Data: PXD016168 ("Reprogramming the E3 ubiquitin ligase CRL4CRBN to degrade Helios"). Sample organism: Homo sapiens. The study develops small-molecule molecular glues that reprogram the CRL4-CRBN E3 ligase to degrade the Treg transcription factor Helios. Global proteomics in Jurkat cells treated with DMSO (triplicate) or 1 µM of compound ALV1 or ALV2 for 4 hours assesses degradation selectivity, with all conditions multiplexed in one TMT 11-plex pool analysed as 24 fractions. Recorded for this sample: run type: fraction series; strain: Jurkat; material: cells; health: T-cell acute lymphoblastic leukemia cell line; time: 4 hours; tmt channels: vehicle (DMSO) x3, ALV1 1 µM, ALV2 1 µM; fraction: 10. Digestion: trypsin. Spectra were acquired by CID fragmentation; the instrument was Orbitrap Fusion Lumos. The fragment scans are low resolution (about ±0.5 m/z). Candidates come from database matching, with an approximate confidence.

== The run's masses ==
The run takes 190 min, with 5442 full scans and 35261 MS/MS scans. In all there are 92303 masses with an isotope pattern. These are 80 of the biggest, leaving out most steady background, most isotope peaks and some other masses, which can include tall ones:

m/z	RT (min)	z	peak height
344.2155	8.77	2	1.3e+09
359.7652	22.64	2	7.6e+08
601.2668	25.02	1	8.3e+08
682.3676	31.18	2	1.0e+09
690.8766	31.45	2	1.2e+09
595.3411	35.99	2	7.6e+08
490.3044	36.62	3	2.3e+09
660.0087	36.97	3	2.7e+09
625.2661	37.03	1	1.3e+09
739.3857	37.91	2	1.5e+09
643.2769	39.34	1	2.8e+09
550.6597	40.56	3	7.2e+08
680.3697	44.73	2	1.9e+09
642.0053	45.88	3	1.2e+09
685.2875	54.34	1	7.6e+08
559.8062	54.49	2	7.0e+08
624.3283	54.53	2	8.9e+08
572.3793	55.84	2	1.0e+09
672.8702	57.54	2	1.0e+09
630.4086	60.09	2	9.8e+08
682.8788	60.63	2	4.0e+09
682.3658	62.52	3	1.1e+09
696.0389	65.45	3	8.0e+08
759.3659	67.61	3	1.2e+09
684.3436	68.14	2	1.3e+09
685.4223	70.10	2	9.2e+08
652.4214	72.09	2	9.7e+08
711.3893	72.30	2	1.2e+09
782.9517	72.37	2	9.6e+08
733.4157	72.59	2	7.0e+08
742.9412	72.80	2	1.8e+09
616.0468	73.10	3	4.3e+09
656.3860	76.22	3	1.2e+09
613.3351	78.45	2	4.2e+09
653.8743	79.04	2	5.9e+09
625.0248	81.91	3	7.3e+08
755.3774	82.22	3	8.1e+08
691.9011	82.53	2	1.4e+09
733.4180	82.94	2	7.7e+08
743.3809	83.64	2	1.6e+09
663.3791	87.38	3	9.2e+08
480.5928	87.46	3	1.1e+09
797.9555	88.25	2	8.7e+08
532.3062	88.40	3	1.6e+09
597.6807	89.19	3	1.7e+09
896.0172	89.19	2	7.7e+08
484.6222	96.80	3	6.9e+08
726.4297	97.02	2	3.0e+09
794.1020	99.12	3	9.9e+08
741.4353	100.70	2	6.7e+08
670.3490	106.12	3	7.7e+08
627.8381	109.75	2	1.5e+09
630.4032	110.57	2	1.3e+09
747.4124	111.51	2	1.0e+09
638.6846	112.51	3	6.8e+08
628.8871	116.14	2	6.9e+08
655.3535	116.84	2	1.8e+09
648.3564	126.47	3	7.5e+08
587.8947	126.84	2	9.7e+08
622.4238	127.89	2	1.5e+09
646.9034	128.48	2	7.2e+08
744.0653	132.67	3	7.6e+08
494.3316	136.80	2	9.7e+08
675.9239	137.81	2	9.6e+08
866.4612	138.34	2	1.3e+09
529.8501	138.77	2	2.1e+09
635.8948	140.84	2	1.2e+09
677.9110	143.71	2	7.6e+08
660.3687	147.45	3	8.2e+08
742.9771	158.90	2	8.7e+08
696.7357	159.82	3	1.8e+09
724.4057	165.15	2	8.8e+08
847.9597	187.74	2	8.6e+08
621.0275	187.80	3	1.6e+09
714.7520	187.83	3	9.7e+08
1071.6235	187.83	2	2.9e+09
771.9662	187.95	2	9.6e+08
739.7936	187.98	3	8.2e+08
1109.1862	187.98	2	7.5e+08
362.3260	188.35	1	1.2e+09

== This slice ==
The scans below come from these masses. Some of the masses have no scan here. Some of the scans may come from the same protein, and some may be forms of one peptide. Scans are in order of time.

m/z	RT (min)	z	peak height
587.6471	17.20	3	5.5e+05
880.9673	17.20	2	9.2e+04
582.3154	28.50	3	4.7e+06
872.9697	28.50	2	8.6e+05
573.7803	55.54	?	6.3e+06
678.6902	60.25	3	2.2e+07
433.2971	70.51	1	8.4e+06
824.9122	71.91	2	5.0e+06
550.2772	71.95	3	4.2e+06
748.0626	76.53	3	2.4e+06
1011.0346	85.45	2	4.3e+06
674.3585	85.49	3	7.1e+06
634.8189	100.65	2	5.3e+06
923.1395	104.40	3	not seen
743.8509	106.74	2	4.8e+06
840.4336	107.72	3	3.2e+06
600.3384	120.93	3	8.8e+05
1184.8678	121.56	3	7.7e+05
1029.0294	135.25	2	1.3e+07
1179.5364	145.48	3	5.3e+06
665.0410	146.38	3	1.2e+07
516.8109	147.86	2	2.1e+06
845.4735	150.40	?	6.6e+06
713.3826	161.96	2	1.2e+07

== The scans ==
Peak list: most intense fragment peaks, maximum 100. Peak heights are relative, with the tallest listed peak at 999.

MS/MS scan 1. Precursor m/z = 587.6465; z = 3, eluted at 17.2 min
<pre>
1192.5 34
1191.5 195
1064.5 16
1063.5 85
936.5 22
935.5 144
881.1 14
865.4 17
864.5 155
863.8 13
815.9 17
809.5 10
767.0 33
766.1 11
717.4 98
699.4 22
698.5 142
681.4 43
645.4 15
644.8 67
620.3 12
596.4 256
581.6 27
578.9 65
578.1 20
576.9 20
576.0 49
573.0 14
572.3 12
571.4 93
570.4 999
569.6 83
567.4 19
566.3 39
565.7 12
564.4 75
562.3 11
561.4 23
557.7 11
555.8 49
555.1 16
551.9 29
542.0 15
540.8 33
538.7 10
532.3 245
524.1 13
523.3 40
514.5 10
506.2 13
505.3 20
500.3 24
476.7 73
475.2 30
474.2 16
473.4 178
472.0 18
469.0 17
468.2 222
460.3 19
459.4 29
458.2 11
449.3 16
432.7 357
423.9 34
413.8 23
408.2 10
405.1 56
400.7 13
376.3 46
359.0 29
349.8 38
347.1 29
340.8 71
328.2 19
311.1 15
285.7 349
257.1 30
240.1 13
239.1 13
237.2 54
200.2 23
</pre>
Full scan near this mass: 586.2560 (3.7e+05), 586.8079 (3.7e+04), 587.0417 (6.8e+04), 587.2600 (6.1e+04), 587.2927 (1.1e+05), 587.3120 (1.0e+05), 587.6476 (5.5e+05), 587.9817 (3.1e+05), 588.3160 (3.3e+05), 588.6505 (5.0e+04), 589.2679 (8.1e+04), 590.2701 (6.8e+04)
Annotated peaks: {"376.3": "y1 +K[TMT6plex]", "473.4": "y2 +P", "237.2": "y2^2+", "570.4": "y3 +P", "285.7": "y3^2+", "698.5": "y4 +Q", "349.8": "y4^2+", "413.8": "y5^2+ +Q", "717.4": "b4", "864.5": "b5 +M[Oxidation]", "432.7": "b5^2+", "935.5": "b6 +A", "468.2": "b6^2+", "1063.5": "b7 +Q", "532.3": "b7^2+", "1191.5": "b8 +Q", "596.4": "b8^2+", "644.8": "b9^2+ +P", "681.4": "y4-NH3", "423.9": "b5-H2O^2+", "459.4": "b6-H2O^2+", "561.4": "a3", "474.2": "y2 isotope", "571.4": "y3 isotope", "865.4": "b5 isotope", "936.5": "b6 isotope", "1064.5": "b7 isotope", "1192.5": "b8 isotope"}
Possible peptides:
#1 [TMT6plex]-TEEQM[Oxidation]AQQPPK[TMT6plex] [very strong, 99%]
Protein: GRAM domain-containing protein 4 (GRAMD4, Q6IC98)

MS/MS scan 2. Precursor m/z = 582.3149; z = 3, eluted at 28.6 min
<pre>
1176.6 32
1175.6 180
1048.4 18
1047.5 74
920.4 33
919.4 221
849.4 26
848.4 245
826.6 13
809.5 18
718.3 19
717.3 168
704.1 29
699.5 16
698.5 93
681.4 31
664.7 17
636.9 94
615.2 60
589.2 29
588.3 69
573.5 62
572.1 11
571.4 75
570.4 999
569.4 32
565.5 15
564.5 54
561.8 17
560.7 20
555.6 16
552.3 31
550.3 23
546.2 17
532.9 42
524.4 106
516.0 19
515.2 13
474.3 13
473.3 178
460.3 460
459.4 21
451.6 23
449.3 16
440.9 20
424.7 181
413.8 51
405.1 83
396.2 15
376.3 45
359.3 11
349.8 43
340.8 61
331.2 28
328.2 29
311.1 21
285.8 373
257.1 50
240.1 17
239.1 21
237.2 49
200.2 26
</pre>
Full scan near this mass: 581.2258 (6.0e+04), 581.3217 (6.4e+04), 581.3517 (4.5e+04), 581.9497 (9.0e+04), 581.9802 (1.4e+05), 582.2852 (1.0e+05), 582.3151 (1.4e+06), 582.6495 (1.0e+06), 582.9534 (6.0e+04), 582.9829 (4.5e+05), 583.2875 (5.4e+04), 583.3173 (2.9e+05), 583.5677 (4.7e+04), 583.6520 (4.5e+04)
Against scan 1, the neutral mass is about 15.99 Da lighter. The peaks in common include scan 1's y1, y2, y2^2+, y3, y3^2+, y4, y4^2+ and y5^2+. Shifted by that mass, divided by the ion's charge: scan 1's b5 to 848.4, b5^2+ to 424.7, b6 to 919.4, b7 to 1047.5, b7^2+ to 524.4.
Annotated peaks: {"376.3": "y1 +K[TMT6plex]", "473.3": "y2 +P", "237.2": "y2^2+", "570.4": "y3 +P", "285.8": "y3^2+", "698.5": "y4 +Q", "349.8": "y4^2+", "413.8": "y5^2+ +Q", "331.2": "b1 +[TMT6plex]-T", "717.3": "b4 +EEQ", "848.4": "b5 +M", "424.7": "b5^2+", "919.4": "b6 +A", "1047.5": "b7 +Q", "524.4": "b7^2+", "1175.6": "b8 +Q", "588.3": "b8^2+", "636.9": "b9^2+ +P", "552.3": "y3-H2O", "681.4": "y4-NH3", "460.3": "b2 or b6^2+", "474.3": "y2 isotope", "699.5": "y4 isotope", "718.3": "b4 isotope", "849.4": "b5 isotope", "920.4": "b6 isotope", "1048.4": "b7 isotope", "1176.6": "b8 isotope"}
Possible peptides:
#1 [TMT6plex]-TEEQMAQQPPK[TMT6plex] [very strong, 99%]
Protein: GRAM domain-containing protein 4 (GRAMD4, Q6IC98)

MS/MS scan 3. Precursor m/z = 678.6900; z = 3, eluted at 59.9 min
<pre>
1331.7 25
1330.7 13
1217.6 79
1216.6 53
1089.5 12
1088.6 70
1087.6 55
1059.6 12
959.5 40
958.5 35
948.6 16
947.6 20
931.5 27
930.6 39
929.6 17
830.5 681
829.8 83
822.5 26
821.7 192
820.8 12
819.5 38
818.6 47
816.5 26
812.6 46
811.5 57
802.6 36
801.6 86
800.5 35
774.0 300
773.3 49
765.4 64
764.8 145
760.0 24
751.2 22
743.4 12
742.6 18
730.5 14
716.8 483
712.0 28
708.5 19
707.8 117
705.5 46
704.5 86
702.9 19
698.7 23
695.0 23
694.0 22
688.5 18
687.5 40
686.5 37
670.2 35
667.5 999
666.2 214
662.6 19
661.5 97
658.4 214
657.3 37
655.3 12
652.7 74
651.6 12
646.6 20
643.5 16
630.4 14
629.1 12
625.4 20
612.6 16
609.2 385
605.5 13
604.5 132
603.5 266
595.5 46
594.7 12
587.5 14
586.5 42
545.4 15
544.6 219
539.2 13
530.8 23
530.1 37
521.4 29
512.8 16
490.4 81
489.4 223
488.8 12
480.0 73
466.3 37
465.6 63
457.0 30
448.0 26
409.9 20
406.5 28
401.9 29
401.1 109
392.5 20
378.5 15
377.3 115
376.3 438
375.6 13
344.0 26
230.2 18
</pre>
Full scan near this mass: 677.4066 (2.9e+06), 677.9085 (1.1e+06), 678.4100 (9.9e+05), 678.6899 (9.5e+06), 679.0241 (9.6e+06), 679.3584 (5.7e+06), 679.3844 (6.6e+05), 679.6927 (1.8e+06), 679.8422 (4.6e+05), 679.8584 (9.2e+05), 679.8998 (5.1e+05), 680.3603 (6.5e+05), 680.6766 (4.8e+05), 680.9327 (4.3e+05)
Annotated peaks: {"376.3": "y1 +K[TMT6plex]", "489.4": "y2 +L", "603.5": "y3 +N", "704.5": "y4 +T", "818.6": "y5 +N", "947.6": "y6 +E", "595.5": "b3 +[TMT6plex]-HID", "811.5": "b5 +SE", "958.5": "b6 +F", "480.0": "b6^2+", "1087.6": "b7 +E", "544.6": "b7^2+", "1216.6": "b8 +E", "609.2": "b8^2+", "666.2": "b9^2+ +N", "716.8": "b10^2+ +T", "773.3": "b11^2+ +N", "829.8": "b12^2+ +L", "586.5": "y3-NH3", "686.5": "y4-H2O", "687.5": "y4-NH3", "800.5": "y5-H2O", "801.6": "y5-NH3", "707.8": "b10-H2O^2+ or b10-NH3^2+", "764.8": "b11-H2O^2+ or b11-NH3^2+", "377.3": "y1 isotope", "490.4": "y2 isotope", "587.5": "y3-NH3 isotope", "604.5": "y3 isotope", "688.5": "y4-NH3 isotope", "705.5": "y4 isotope", "802.6": "y5-NH3 isotope"}
Possible peptides:
#1 [TMT6plex]-HIDSEFEENTNLK[TMT6plex] [very strong, 99%]
Protein: Swi5-dependent recombination DNA repair protein 1 homolog (SFR1, Q86XK3)

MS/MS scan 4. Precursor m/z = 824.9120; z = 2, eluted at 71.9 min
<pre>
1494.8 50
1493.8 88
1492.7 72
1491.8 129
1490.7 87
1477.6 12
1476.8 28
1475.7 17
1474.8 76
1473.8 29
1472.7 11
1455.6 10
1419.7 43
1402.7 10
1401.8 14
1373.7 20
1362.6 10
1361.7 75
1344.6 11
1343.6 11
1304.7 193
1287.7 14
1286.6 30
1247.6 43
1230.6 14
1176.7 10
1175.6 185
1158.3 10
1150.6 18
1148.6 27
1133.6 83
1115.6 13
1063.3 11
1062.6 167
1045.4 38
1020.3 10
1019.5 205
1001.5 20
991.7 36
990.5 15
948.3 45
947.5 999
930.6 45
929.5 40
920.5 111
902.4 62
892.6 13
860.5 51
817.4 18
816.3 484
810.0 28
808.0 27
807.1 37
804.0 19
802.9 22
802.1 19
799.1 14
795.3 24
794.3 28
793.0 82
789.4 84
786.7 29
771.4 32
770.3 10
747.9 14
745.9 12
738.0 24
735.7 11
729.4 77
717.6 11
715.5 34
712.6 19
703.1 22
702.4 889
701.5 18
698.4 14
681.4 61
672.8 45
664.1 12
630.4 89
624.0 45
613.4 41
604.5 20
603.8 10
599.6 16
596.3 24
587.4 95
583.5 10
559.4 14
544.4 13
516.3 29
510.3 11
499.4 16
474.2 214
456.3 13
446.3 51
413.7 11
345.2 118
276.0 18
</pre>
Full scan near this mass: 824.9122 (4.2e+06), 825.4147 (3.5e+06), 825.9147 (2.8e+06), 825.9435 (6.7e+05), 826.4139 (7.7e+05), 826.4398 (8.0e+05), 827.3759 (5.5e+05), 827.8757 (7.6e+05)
Annotated peaks: {"516.3": "y4", "630.4": "y5 +N", "729.4": "y6 +V", "860.5": "y7 +M", "947.5": "y8 +S", "1062.6": "y9 +D", "1175.6": "y10 +L", "1304.7": "y11 +E", "345.2": "b1 +[TMT6plex]-D", "474.2": "b2 +E", "587.4": "b3 +L", "702.4": "b4 +D", "789.4": "b5 +S", "920.5": "b6 +M", "1019.5": "b7 +V", "1133.6": "b8 +N", "1247.6": "b9 +N", "1361.7": "b10 +N", "1474.8": "b11 +I", "613.4": "y5-NH3", "929.5": "y8-H2O", "930.6": "y8-NH3", "1045.4": "y9-NH3", "1286.6": "y11-H2O", "771.4": "b5-H2O", "902.4": "b6-H2O", "446.3": "a2", "816.3": "parent-H2O^2+", "1176.7": "y10 isotope", "1287.7": "y11-H2O isotope", "1362.6": "b10 isotope", "1475.7": "b11 isotope"}
Possible peptides:
#1 [TMT6plex]-DELDSMVNNNIR [very strong, 99%]
Protein: Fanconi anemia group J protein (BRIP1, Q9BX63)

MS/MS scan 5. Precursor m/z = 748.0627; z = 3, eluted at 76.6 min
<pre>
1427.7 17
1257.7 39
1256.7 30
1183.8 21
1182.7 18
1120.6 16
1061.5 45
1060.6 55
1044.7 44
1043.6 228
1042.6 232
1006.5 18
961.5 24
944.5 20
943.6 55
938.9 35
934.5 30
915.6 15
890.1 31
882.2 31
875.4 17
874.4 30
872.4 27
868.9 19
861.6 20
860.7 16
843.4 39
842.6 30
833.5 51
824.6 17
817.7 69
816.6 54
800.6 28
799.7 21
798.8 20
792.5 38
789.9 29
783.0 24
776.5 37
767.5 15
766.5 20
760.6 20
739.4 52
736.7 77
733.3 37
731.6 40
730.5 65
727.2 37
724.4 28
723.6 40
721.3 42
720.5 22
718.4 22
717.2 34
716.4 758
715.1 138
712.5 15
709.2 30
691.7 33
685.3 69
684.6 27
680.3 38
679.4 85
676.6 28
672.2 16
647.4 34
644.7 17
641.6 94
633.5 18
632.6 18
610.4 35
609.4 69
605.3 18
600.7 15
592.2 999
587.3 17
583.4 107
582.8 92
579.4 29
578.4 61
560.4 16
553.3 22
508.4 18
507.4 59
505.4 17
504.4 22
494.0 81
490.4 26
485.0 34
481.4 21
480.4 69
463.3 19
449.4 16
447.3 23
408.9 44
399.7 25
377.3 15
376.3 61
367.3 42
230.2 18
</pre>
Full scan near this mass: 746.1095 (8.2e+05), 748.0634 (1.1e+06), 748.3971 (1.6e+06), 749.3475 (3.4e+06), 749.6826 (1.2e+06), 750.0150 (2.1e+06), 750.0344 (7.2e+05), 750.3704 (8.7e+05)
Annotated peaks: {"376.3": "y1 +K[TMT6plex]", "507.4": "y2 +M", "578.4": "y3 +A", "679.4": "y4 +T", "816.6": "y5 +H", "494.0": "y7^2+ +AV", "592.2": "y9^2+ +PV", "641.6": "y10^2+ +V", "760.6": "y12^2+ +C[Trioxidation]S", "817.7": "y14^2+ +GG", "882.2": "y15^2+ +E", "367.3": "b1 +[TMT6plex]-H", "480.4": "b2 +L", "609.4": "b3 +E", "723.6": "b5 +GG", "874.4": "b6 +C[Trioxidation]", "961.5": "b7 +S", "1060.6": "b8 +V", "1256.7": "b10 +PV", "490.4": "y2-NH3", "943.6": "b7-H2O", "1042.6": "b8-H2O", "377.3": "y1 isotope", "508.4": "y2 isotope", "610.4": "b3 isotope", "680.3": "y4 isotope", "875.4": "b6 isotope", "944.5": "b7-H2O isotope", "1061.5": "b8 isotope"}
Possible peptides:
#1 [TMT6plex]-HLEGGC[Trioxidation]SVPVAVHTAMK[TMT6plex] [strong, 85%]
#2 anything else [very weak, 15%]
Protein: Porphobilinogen deaminase (HMBS, P08397)

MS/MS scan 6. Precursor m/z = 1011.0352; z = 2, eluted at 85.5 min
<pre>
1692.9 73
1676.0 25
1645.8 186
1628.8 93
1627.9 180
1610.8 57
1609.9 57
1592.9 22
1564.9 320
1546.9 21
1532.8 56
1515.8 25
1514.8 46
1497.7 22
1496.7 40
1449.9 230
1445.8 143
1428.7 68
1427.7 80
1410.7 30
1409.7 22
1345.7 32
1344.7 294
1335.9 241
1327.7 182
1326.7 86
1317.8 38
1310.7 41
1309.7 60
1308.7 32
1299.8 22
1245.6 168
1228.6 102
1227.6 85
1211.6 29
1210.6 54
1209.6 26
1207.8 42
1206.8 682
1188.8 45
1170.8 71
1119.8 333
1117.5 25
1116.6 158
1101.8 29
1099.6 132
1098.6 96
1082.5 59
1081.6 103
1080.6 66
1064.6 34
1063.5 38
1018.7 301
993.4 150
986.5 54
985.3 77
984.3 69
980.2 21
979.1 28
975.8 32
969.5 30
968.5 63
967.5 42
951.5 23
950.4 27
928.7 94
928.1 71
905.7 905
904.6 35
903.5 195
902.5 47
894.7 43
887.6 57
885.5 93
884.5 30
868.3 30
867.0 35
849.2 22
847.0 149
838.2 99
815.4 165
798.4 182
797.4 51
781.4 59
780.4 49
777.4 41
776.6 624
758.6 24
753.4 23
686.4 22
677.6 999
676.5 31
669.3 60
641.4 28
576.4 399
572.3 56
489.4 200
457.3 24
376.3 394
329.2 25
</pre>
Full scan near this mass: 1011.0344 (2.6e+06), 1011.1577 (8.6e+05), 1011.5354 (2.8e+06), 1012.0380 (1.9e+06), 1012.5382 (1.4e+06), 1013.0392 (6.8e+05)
Annotated peaks: {"376.3": "y1 +K[TMT6plex]", "489.4": "y2 +L", "576.4": "y3 +S", "677.6": "y4 +T", "776.6": "y5 +V", "905.7": "y6 +E", "1018.7": "y7 +L", "1119.8": "y8 +T", "1206.8": "y9 +S", "1335.9": "y10 +E", "1449.9": "y11 +N", "1564.9": "y12 +D", "1692.9": "y13 +Q", "847.0": "y13^2+", "903.5": "y14^2+ +I", "329.2": "b3 +TNI", "457.3": "b4 +Q", "572.3": "b5 +D", "686.4": "b6 +N", "815.4": "b7 +E", "902.5": "b8 +S", "1116.6": "b10 +TL", "1245.6": "b11 +E", "1344.7": "b12 +V", "1445.8": "b13 +T", "1532.8": "b14 +S", "1645.8": "b15 +L", "758.6": "y5-H2O", "887.6": "y6-H2O", "1101.8": "y8-H2O", "1188.8": "y9-H2O", "1317.8": "y10-H2O", "1546.9": "y12-H2O", "1676.0": "y13-NH3", "838.2": "y13-H2O^2+", "669.3": "b6-NH3", "797.4": "b7-H2O", "798.4": "b7-NH3", "884.5": "b8-H2O", "885.5": "b8-NH3", "1098.6": "b10-H2O", "1099.6": "b10-NH3", "1227.6": "b11-H2O", "1228.6": "b11-NH3", "1326.7": "b12-H2O", "1327.7": "b12-NH3", "1427.7": "b13-H2O", "1514.8": "b14-H2O", "1627.9": "b15-H2O", "777.4": "y5 isotope", "1117.5": "b10 isotope", "1207.8": "y9 isotope", "1345.7": "b12 isotope"}
Possible peptides:
#1 TNIQDNESTLEVTSLK[TMT6plex] [very strong, 99%]
Protein: Fanconi anemia group J protein (BRIP1, Q9BX63)

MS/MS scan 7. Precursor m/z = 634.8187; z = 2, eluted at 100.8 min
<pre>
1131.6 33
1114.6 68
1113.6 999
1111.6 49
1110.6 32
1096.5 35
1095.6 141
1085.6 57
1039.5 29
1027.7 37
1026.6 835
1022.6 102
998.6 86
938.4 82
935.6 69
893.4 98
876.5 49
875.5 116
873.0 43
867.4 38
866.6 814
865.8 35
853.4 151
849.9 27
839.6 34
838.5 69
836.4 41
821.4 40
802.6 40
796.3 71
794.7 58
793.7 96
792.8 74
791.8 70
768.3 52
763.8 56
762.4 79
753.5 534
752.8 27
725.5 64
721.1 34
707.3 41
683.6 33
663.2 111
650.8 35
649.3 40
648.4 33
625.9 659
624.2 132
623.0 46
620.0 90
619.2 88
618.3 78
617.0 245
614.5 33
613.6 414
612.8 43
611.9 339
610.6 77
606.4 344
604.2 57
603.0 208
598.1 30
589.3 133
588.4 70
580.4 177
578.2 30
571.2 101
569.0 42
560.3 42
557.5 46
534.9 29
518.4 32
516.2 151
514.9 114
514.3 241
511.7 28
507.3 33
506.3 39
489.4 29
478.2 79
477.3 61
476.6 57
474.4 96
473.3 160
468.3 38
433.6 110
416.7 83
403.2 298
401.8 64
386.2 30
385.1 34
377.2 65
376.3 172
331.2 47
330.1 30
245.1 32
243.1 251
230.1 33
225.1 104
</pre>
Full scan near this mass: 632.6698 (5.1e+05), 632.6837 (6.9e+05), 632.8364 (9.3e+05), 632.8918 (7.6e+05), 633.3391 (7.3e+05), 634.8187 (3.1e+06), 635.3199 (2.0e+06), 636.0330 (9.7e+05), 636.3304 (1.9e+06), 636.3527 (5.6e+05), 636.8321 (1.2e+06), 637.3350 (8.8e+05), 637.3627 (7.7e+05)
Annotated peaks: {"243.1": "y2 +SH", "403.2": "y3 +C[Carbamidomethyl]", "516.2": "y4 +L", "663.2": "y5 +F", "938.4": "y7 +FQ", "331.2": "b1 +[TMT6plex]-T", "478.2": "b2 +F", "606.4": "b3 +Q", "753.5": "b4 +F", "866.6": "b5 +L", "1026.6": "b6 +C[Carbamidomethyl]", "1113.6": "b7 +S", "225.1": "y2-H2O", "588.4": "b3-H2O", "589.3": "b3-NH3", "1095.6": "b7-H2O", "725.5": "a4", "998.6": "a6", "1085.6": "a7", "625.9": "parent-H2O^2+", "867.4": "b5 isotope", "1027.7": "b6 isotope", "1096.5": "b7-H2O isotope", "1114.6": "b7 isotope"}
Possible peptides:
#1 [TMT6plex]-TFQFLC[Carbamidomethyl]SH [very strong, 99%]
Protein: Gem-associated protein 4 (GEMIN4, P57678)

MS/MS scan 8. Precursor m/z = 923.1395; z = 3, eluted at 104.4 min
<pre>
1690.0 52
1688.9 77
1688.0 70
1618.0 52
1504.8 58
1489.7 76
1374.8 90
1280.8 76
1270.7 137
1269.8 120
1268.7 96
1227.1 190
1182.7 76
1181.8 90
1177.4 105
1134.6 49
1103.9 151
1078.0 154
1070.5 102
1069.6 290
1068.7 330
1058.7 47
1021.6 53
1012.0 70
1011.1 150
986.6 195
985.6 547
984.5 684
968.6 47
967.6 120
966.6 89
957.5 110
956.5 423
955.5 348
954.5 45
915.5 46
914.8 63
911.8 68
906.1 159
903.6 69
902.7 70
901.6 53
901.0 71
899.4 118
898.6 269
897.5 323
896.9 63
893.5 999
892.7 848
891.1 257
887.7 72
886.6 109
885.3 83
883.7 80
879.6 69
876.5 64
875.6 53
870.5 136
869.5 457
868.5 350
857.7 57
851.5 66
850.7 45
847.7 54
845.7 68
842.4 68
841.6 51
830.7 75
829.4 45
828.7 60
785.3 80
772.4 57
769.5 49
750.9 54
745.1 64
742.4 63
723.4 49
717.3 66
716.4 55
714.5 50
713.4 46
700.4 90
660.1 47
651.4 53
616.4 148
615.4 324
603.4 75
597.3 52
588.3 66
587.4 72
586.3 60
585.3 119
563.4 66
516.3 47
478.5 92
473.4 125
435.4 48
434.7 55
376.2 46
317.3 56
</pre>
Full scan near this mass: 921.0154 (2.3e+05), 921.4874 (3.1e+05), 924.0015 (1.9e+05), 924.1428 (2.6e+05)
Annotated peaks: {"563.4": "y5", "700.4": "y6 +H", "868.5": "y8 +PA", "434.7": "y8^2+", "955.5": "y9 +S", "1068.7": "y10 +L", "1181.8": "y11 +I", "1268.7": "y12 +S", "716.4": "y13^2+ +Y", "745.1": "y14^2+ +G", "892.7": "y17^2+ +PPT", "317.3": "b1 +[TMT6plex]-S", "615.4": "b5", "769.5": "b7 +PG", "897.5": "b8 +Q", "984.5": "b9 +S", "851.5": "y8-NH3", "883.7": "y17-H2O^2+", "597.3": "b5-H2O", "966.6": "b9-H2O", "967.6": "b9-NH3", "587.4": "a5", "869.5": "a8", "956.5": "a9", "616.4": "b5 isotope", "968.6": "b9-NH3 isotope", "985.6": "b9 isotope", "1182.7": "y11 isotope"}
Possible peptides:
#1 [TMT6plex]-SPGGSPGQSPPTGYSILSPAHFSGPR [very strong, 99%]
Protein: Headcase protein homolog (HECA, Q9UBI9)

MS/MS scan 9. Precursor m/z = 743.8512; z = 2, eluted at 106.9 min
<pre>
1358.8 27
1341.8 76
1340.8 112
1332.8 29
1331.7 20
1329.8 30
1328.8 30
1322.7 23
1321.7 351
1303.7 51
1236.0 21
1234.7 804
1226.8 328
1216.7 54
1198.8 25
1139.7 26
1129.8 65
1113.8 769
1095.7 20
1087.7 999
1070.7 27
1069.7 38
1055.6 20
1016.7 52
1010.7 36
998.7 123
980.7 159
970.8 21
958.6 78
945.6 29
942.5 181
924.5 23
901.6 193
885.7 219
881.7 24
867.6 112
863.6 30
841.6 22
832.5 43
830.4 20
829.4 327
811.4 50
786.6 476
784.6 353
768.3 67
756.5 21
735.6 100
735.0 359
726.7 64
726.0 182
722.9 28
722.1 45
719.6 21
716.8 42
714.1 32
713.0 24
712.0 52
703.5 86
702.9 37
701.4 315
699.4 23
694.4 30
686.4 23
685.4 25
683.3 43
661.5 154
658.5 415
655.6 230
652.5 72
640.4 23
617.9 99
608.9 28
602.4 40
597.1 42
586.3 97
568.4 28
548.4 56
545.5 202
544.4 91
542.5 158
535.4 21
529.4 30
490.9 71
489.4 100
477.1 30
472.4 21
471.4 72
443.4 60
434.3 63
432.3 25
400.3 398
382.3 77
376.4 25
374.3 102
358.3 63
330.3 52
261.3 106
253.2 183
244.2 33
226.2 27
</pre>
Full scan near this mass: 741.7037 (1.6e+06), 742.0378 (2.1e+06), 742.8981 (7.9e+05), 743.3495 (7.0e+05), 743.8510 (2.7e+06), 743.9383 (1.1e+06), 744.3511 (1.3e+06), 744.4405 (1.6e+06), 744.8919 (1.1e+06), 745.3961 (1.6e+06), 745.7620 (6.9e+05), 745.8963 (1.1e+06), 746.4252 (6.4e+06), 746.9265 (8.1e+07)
Annotated peaks: {"253.2": "y2 +SM[Oxidation]", "400.3": "y3 +F", "529.4": "y4 +E", "586.3": "y5 +G", "701.4": "y6 +D", "829.4": "y7 +Q", "942.5": "y8 +L", "1055.6": "y9 +L", "432.3": "b2 +[TMT6plex]-DS", "545.5": "b3 +L", "658.5": "b4 +L", "786.6": "b5 +Q", "901.6": "b6 +D", "958.6": "b7 +G", "1087.7": "b8 +E", "1234.7": "b9 +F", "1321.7": "b10 +S", "382.3": "y3-H2O", "568.4": "y5-H2O", "683.3": "y6-H2O", "811.4": "y7-H2O", "924.5": "y8-H2O", "1069.7": "b8-H2O", "1216.7": "b9-H2O", "1303.7": "b10-H2O", "735.0": "parent-H2O^2+", "830.4": "y7 isotope", "1322.7": "b10 isotope"}
Possible peptides:
#1 [TMT6plex]-DSLLQDGEFSM[Oxidation] [very strong, 99%]
Protein: Profilin-1 (PFN1, P07737)

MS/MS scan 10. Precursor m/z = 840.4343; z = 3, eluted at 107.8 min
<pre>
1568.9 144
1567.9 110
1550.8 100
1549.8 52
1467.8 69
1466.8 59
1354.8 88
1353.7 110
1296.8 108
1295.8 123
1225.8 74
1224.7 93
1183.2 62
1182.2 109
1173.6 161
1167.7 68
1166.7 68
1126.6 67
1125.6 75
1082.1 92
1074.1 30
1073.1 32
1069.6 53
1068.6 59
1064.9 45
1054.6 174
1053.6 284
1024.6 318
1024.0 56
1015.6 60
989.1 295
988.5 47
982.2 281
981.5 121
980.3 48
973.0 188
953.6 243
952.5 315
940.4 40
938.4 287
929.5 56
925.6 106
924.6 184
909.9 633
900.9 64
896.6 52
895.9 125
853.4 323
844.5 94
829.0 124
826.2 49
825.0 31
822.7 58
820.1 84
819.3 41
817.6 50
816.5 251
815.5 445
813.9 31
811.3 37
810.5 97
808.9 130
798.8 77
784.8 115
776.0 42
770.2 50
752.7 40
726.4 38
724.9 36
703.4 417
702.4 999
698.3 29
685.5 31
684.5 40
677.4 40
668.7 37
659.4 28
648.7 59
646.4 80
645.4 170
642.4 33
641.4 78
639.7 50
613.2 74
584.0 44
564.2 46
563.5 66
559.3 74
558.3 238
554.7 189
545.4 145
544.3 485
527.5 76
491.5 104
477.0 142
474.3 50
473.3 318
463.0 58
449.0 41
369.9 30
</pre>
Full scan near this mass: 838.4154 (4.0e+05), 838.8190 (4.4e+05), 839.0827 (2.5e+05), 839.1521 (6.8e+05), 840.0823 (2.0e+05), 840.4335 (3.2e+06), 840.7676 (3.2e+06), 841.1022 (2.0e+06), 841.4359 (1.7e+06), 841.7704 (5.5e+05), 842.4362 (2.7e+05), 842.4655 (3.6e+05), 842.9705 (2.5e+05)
Annotated peaks: {"558.3": "y5", "645.4": "y6 +S", "702.4": "y7 +G", "815.5": "y8 +L", "952.5": "y9 +H", "477.0": "y9^2+", "1053.6": "y10 +T", "1166.7": "y11 +L", "584.0": "y11^2+", "1295.8": "y12 +E", "726.4": "y14^2+ +GV", "988.5": "y19^2+", "1024.0": "y20^2+ +A", "473.3": "b2 +[TMT6plex]-QD", "544.3": "b3 +A", "641.4": "b4 +P", "924.6": "b6 +PW", "491.5": "b7^2+ +G", "1068.6": "b8 +S", "1125.6": "b9 +G", "1224.7": "b10 +V", "1353.7": "b11 +E", "1466.8": "b12 +L", "1567.9": "b13 +T", "784.8": "b13^2+", "853.4": "b14^2+ +H", "909.9": "b15^2+ +L", "938.4": "b16^2+ +G", "684.5": "y7-H2O", "724.9": "b12-H2O^2+", "1549.8": "b13-H2O", "1550.8": "b13-NH3", "981.5": "b7 or b17^2+", "474.3": "b2 isotope", "545.4": "b3 isotope", "559.3": "y5 isotope", "642.4": "b4 isotope", "646.4": "y6 isotope", "703.4": "y7 isotope", "816.5": "y8 isotope", "925.6": "b6 isotope", "1054.6": "y10 isotope", "1126.6": "b9 isotope", "1225.8": "b10 isotope", "1296.8": "y12 isotope", "1354.8": "b11 isotope"}
Possible peptides:
#1 [TMT6plex]-QDAPPWGSGVELTHLGSPSAQR [very strong, 99%]
Protein: PH and SEC7 domain-containing protein 4 (PSD4, Q8NDX1)

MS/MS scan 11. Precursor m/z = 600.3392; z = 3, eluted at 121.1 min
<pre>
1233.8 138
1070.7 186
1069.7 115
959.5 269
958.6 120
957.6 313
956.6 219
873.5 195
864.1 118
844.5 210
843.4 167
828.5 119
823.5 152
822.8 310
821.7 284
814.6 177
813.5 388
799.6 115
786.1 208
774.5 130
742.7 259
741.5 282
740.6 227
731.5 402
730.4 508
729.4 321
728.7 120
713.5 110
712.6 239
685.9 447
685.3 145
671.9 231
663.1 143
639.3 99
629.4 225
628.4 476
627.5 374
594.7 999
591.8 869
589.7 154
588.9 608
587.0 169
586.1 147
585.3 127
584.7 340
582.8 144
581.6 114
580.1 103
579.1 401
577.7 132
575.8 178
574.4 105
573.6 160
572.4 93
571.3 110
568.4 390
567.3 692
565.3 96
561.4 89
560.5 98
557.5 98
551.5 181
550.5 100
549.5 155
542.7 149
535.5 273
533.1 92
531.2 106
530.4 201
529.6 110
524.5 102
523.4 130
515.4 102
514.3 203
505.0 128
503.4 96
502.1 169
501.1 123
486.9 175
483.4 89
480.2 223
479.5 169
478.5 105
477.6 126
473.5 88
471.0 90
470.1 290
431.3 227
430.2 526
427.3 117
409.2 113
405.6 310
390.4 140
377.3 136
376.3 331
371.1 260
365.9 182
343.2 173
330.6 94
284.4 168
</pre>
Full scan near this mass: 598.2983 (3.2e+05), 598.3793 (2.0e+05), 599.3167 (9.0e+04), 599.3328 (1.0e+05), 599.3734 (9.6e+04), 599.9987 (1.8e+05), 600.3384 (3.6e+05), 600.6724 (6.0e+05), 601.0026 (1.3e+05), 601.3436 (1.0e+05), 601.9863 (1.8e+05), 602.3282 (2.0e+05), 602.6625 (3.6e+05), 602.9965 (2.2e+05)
Annotated peaks: {"343.2": "y3 +PAR", "430.2": "y4 +S", "567.3": "y5 +H", "730.4": "y6 +Y", "843.4": "y7 +L", "628.4": "b4", "741.5": "b5 +L", "828.5": "b6 +S", "956.6": "b7 +Q", "1069.7": "b8 +L", "535.5": "b8^2+", "427.3": "b2-NH3", "594.7": "parent-H2O^3+", "629.4": "b4 isotope"}
Possible peptides:
#1 [TMT6plex]-N[Deamidated]VALLSQLYHSPAR [strong, 95%]
Protein: ELAV-like protein 1 (ELAVL1, Q15717)

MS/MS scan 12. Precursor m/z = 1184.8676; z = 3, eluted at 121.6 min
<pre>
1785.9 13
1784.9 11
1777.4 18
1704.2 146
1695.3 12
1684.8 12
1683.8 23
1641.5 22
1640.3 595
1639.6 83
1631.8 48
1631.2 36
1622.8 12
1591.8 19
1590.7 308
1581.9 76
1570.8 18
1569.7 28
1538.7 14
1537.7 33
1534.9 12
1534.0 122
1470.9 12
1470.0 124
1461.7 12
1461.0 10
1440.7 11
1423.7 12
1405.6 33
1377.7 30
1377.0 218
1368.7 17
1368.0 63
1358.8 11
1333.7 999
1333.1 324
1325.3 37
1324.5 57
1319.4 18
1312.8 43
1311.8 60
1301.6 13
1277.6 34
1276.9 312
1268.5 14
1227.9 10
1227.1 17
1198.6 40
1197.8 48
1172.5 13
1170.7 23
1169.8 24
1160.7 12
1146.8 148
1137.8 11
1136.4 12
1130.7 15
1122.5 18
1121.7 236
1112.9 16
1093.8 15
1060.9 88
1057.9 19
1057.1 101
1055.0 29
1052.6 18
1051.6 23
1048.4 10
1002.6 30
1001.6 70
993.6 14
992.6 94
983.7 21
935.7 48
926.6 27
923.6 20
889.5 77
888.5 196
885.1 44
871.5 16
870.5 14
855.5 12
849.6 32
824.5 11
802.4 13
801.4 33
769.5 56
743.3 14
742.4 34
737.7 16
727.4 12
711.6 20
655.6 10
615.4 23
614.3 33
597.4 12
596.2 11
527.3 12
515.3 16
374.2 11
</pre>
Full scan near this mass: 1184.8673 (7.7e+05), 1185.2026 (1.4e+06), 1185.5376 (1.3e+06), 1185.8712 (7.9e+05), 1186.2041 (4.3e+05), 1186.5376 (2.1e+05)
Annotated peaks: {"801.4": "y7", "888.5": "y8 +S", "1001.6": "y9 +I", "1197.8": "y11 +PV", "1311.8": "y12 +N", "1569.7": "y14 +EE", "1683.8": "y15 +N", "926.6": "b6", "1537.7": "b11", "769.5": "b11^2+", "849.6": "b12^2+ +C[Carbamidomethyl]", "885.1": "b13^2+ +A", "935.7": "b14^2+ +T", "992.6": "b15^2+ +N", "1057.1": "b16^2+ +E", "1121.7": "b17^2+ +E", "1276.9": "b20^2+ +NPV", "1333.1": "b21^2+ +I", "1377.0": "b22^2+ +S", "1470.0": "b24^2+ +GE", "1534.0": "b25^2+ +Q", "1590.7": "b26^2+ +I", "1639.6": "b27^2+ +V", "1704.2": "b28^2+ +Q", "802.4": "y7 isotope", "889.5": "y8 isotope", "1002.6": "y9 isotope", "1198.6": "y11 isotope", "1312.8": "y12 isotope", "1538.7": "b11 isotope", "1570.8": "y14 isotope", "1684.8": "y15 isotope"}
Possible peptides:
#1 [TMT6plex]-GNSYQM[Oxidation]MDHLDC[Carbamidomethyl]ATNEENPVISGEQIVQQ [moderate, 80%]
#2 [TMT6plex]-GNSYQMM[Oxidation]DHLDC[Carbamidomethyl]ATNEENPVISGEQIVQQ [very weak, 20%]
The doubt is over which residue is modified.
Protein: Signal peptide peptidase-like 2A (SPPL2A, Q8TCT8)

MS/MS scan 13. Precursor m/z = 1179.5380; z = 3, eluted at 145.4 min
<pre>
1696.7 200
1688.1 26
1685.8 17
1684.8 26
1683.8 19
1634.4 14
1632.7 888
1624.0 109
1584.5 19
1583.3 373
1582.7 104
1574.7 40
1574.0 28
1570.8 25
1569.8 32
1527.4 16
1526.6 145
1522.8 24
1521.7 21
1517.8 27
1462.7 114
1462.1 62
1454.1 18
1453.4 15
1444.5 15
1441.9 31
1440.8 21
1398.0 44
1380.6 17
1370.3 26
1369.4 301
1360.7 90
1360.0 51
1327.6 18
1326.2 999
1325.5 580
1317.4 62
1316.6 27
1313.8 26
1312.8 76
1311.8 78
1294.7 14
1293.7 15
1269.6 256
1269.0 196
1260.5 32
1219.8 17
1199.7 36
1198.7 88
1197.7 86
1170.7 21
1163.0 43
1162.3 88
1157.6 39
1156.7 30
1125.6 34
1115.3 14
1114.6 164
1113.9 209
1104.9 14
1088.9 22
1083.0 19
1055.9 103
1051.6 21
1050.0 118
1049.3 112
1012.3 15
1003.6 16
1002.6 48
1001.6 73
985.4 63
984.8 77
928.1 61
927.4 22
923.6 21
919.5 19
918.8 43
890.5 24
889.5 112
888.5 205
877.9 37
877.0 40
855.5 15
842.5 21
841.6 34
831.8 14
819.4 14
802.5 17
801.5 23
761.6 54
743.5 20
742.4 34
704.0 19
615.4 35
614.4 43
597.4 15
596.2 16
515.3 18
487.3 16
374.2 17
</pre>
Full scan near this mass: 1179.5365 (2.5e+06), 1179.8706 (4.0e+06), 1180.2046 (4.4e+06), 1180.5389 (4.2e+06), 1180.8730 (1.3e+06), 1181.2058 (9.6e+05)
Annotated peaks: {"801.5": "y7", "888.5": "y8 +S", "1001.6": "y9 +I", "1197.7": "y11 +PV", "1311.8": "y12 +N", "1440.8": "y13 +E", "1569.8": "y14 +E", "1683.8": "y15 +N", "1156.7": "b8", "1521.7": "b11 +HLD", "841.6": "b12^2+ +C[Carbamidomethyl]", "877.0": "b13^2+ +A", "927.4": "b14^2+ +T", "1049.3": "b16^2+ +NE", "1113.9": "b17^2+ +E", "1170.7": "b18^2+ +N", "1269.0": "b20^2+ +PV", "1325.5": "b21^2+ +I", "1582.7": "b26^2+", "889.5": "y8 isotope", "1002.6": "y9 isotope", "1312.8": "y12 isotope", "1522.8": "b11 isotope", "1570.8": "y14 isotope"}
Possible peptides:
#1 [TMT6plex]-GNSYQMMDHLDC[Carbamidomethyl]ATNEENPVISGEQIVQQ [very strong, 99%]
Protein: Signal peptide peptidase-like 2A (SPPL2A, Q8TCT8)

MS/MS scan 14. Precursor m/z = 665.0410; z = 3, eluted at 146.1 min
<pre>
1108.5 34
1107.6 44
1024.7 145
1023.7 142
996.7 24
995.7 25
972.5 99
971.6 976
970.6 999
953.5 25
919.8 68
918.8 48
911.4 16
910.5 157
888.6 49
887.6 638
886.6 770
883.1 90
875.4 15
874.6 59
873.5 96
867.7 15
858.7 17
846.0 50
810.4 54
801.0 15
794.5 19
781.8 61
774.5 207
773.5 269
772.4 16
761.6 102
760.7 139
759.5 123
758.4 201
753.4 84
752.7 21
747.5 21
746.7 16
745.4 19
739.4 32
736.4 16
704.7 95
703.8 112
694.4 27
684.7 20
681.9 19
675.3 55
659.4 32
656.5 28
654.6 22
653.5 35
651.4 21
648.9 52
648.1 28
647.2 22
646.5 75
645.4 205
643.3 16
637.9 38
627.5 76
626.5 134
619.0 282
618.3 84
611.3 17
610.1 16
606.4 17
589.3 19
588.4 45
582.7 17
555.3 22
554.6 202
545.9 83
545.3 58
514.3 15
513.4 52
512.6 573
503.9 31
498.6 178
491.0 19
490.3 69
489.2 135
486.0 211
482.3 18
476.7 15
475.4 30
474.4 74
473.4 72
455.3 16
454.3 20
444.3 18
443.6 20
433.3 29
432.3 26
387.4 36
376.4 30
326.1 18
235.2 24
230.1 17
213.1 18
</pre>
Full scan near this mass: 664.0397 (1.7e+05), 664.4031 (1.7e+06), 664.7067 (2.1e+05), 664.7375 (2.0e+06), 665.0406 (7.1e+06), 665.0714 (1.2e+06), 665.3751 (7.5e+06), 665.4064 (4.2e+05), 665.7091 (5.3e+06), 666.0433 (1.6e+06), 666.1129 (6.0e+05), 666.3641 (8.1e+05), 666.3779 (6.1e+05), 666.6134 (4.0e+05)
Annotated peaks: {"432.3": "y4", "489.2": "y5 +G", "588.4": "y6 +V", "645.4": "y7 +G", "758.4": "y8 +L", "873.5": "y9 +D", "970.6": "y10 +P", "486.0": "y10^2+", "1107.6": "y11 +H", "554.6": "y11^2+", "626.5": "b4", "773.5": "b5 +F", "886.6": "b6 +L", "1023.7": "b7 +H", "512.6": "b7^2+", "618.3": "b9^2+ +PD", "703.8": "b11^2+ +LG", "953.5": "y10-NH3", "995.7": "a7", "589.3": "y6 isotope", "646.5": "y7 isotope", "759.5": "y8 isotope", "874.6": "y9 isotope", "1108.5": "y11 isotope"}
Possible peptides:
#1 [TMT6plex]-PSVLFLHPDLGVGGAER [very strong, 99%]
Protein: Alpha-1,3/1,6-mannosyltransferase ALG2 (ALG2, Q9H553)

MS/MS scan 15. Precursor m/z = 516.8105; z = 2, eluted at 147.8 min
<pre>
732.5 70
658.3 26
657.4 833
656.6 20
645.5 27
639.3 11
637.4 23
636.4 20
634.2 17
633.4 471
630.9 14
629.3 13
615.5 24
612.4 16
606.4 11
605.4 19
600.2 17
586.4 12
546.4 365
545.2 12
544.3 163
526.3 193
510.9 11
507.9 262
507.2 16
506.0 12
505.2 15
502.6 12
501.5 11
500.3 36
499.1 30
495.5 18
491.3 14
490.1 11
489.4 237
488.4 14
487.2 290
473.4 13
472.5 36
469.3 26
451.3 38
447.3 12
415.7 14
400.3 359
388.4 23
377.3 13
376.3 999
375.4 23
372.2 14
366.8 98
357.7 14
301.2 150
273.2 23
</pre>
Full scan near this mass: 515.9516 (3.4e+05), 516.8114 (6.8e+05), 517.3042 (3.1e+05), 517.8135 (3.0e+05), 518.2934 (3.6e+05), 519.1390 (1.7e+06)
Annotated peaks: -
Possible peptides: unknown

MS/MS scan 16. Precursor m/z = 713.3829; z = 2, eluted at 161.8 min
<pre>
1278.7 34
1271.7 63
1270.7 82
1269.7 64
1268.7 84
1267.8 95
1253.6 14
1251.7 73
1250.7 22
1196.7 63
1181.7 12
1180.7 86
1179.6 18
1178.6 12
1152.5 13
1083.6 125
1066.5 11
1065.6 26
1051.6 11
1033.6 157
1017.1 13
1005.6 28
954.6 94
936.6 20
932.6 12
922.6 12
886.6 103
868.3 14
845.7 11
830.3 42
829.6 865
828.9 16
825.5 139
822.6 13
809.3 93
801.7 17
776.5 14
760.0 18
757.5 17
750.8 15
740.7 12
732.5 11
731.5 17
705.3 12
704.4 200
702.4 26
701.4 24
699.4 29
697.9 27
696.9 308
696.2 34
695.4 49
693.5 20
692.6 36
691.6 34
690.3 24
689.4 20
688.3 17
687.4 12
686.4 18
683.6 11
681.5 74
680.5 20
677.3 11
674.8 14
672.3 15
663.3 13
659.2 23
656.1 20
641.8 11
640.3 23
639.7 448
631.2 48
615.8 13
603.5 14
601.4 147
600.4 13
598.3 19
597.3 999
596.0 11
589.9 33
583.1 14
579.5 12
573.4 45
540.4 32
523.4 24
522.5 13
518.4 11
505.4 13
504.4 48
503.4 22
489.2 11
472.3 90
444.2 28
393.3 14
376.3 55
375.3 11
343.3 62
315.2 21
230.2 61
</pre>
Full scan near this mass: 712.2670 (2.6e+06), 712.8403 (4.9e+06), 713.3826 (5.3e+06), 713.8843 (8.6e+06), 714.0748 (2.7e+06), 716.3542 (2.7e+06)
Annotated peaks: {"540.4": "y4", "597.3": "y5 +G", "825.5": "y7 +ID", "954.6": "y8 +E", "1083.6": "y9 +E", "343.3": "b1 +[TMT6plex]-L", "472.3": "b2 +E", "601.4": "b3 +E", "829.6": "b5 +ID", "886.6": "b6 +G", "1033.6": "b7 +F", "1180.7": "b8 +F", "1251.7": "b9 +A", "376.3": "y3-NH3", "523.4": "y4-NH3", "695.4": "y6-NH3", "936.6": "y8-H2O", "1065.6": "y9-H2O", "315.2": "a1", "573.4": "a3", "1005.6": "a7", "704.4": "parent-H2O^2+", "598.3": "y5 isotope", "1181.7": "b8 isotope"}
Possible peptides:
#1 [TMT6plex]-LEEIDGFFAR [very strong, 99%]
Protein: Sulfhydryl oxidase 1 (QSOX1, O00391)

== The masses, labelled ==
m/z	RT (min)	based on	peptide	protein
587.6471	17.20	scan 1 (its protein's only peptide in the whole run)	[TMT6plex]-TEEQM[Oxidation]AQQPPK[TMT6plex]	GRAMD4 (rests on one peptide)
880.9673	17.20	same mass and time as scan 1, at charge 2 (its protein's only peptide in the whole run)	[TMT6plex]-TEEQM[Oxidation]AQQPPK[TMT6plex]	GRAMD4 (rests on one peptide)
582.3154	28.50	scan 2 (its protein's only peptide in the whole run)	[TMT6plex]-TEEQMAQQPPK[TMT6plex]	GRAMD4 (rests on one peptide)
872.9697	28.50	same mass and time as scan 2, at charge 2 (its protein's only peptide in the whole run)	[TMT6plex]-TEEQMAQQPPK[TMT6plex]	GRAMD4 (rests on one peptide)
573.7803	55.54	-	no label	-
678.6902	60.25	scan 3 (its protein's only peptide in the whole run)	[TMT6plex]-HIDSEFEENTNLK[TMT6plex]	SFR1 (rests on one peptide)
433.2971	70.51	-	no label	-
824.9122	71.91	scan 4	[TMT6plex]-DELDSMVNNNIR	BRIP1
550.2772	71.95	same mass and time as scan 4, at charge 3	[TMT6plex]-DELDSMVNNNIR	BRIP1
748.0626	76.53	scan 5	[TMT6plex]-HLEGGC[Trioxidation]SVPVAVHTAMK[TMT6plex]	HMBS
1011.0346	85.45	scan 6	TNIQDNESTLEVTSLK[TMT6plex]	BRIP1
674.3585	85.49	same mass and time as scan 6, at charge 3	TNIQDNESTLEVTSLK[TMT6plex]	BRIP1
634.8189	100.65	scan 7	[TMT6plex]-TFQFLC[Carbamidomethyl]SH	GEMIN4
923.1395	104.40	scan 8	[TMT6plex]-SPGGSPGQSPPTGYSILSPAHFSGPR	HECA
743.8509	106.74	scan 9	[TMT6plex]-DSLLQDGEFSM[Oxidation]	PFN1
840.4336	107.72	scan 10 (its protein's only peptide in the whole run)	[TMT6plex]-QDAPPWGSGVELTHLGSPSAQR	PSD4 (rests on one peptide)
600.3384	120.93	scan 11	[TMT6plex]-N[Deamidated]VALLSQLYHSPAR	ELAVL1
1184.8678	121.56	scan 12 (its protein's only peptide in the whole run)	[TMT6plex]-GNSYQM[Oxidation]MDHLDC[Carbamidomethyl]ATNEENPVISGEQIVQQ (site uncertain)	SPPL2A (rests on one peptide)
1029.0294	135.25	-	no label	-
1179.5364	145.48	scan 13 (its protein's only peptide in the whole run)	[TMT6plex]-GNSYQMMDHLDC[Carbamidomethyl]ATNEENPVISGEQIVQQ	SPPL2A (rests on one peptide)
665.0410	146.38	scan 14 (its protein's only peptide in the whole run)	[TMT6plex]-PSVLFLHPDLGVGGAER	ALG2 (rests on one peptide)
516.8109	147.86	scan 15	no label	-
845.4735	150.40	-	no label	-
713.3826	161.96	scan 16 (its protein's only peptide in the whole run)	[TMT6plex]-LEEIDGFFAR	QSOX1 (rests on one peptide)

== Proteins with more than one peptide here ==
- Scans 4 and 6: 2 peptides of Fanconi anemia group J protein (BRIP1, Q9BX63). These scans cover residues 420-431 and 900-915 of its 1249 residues.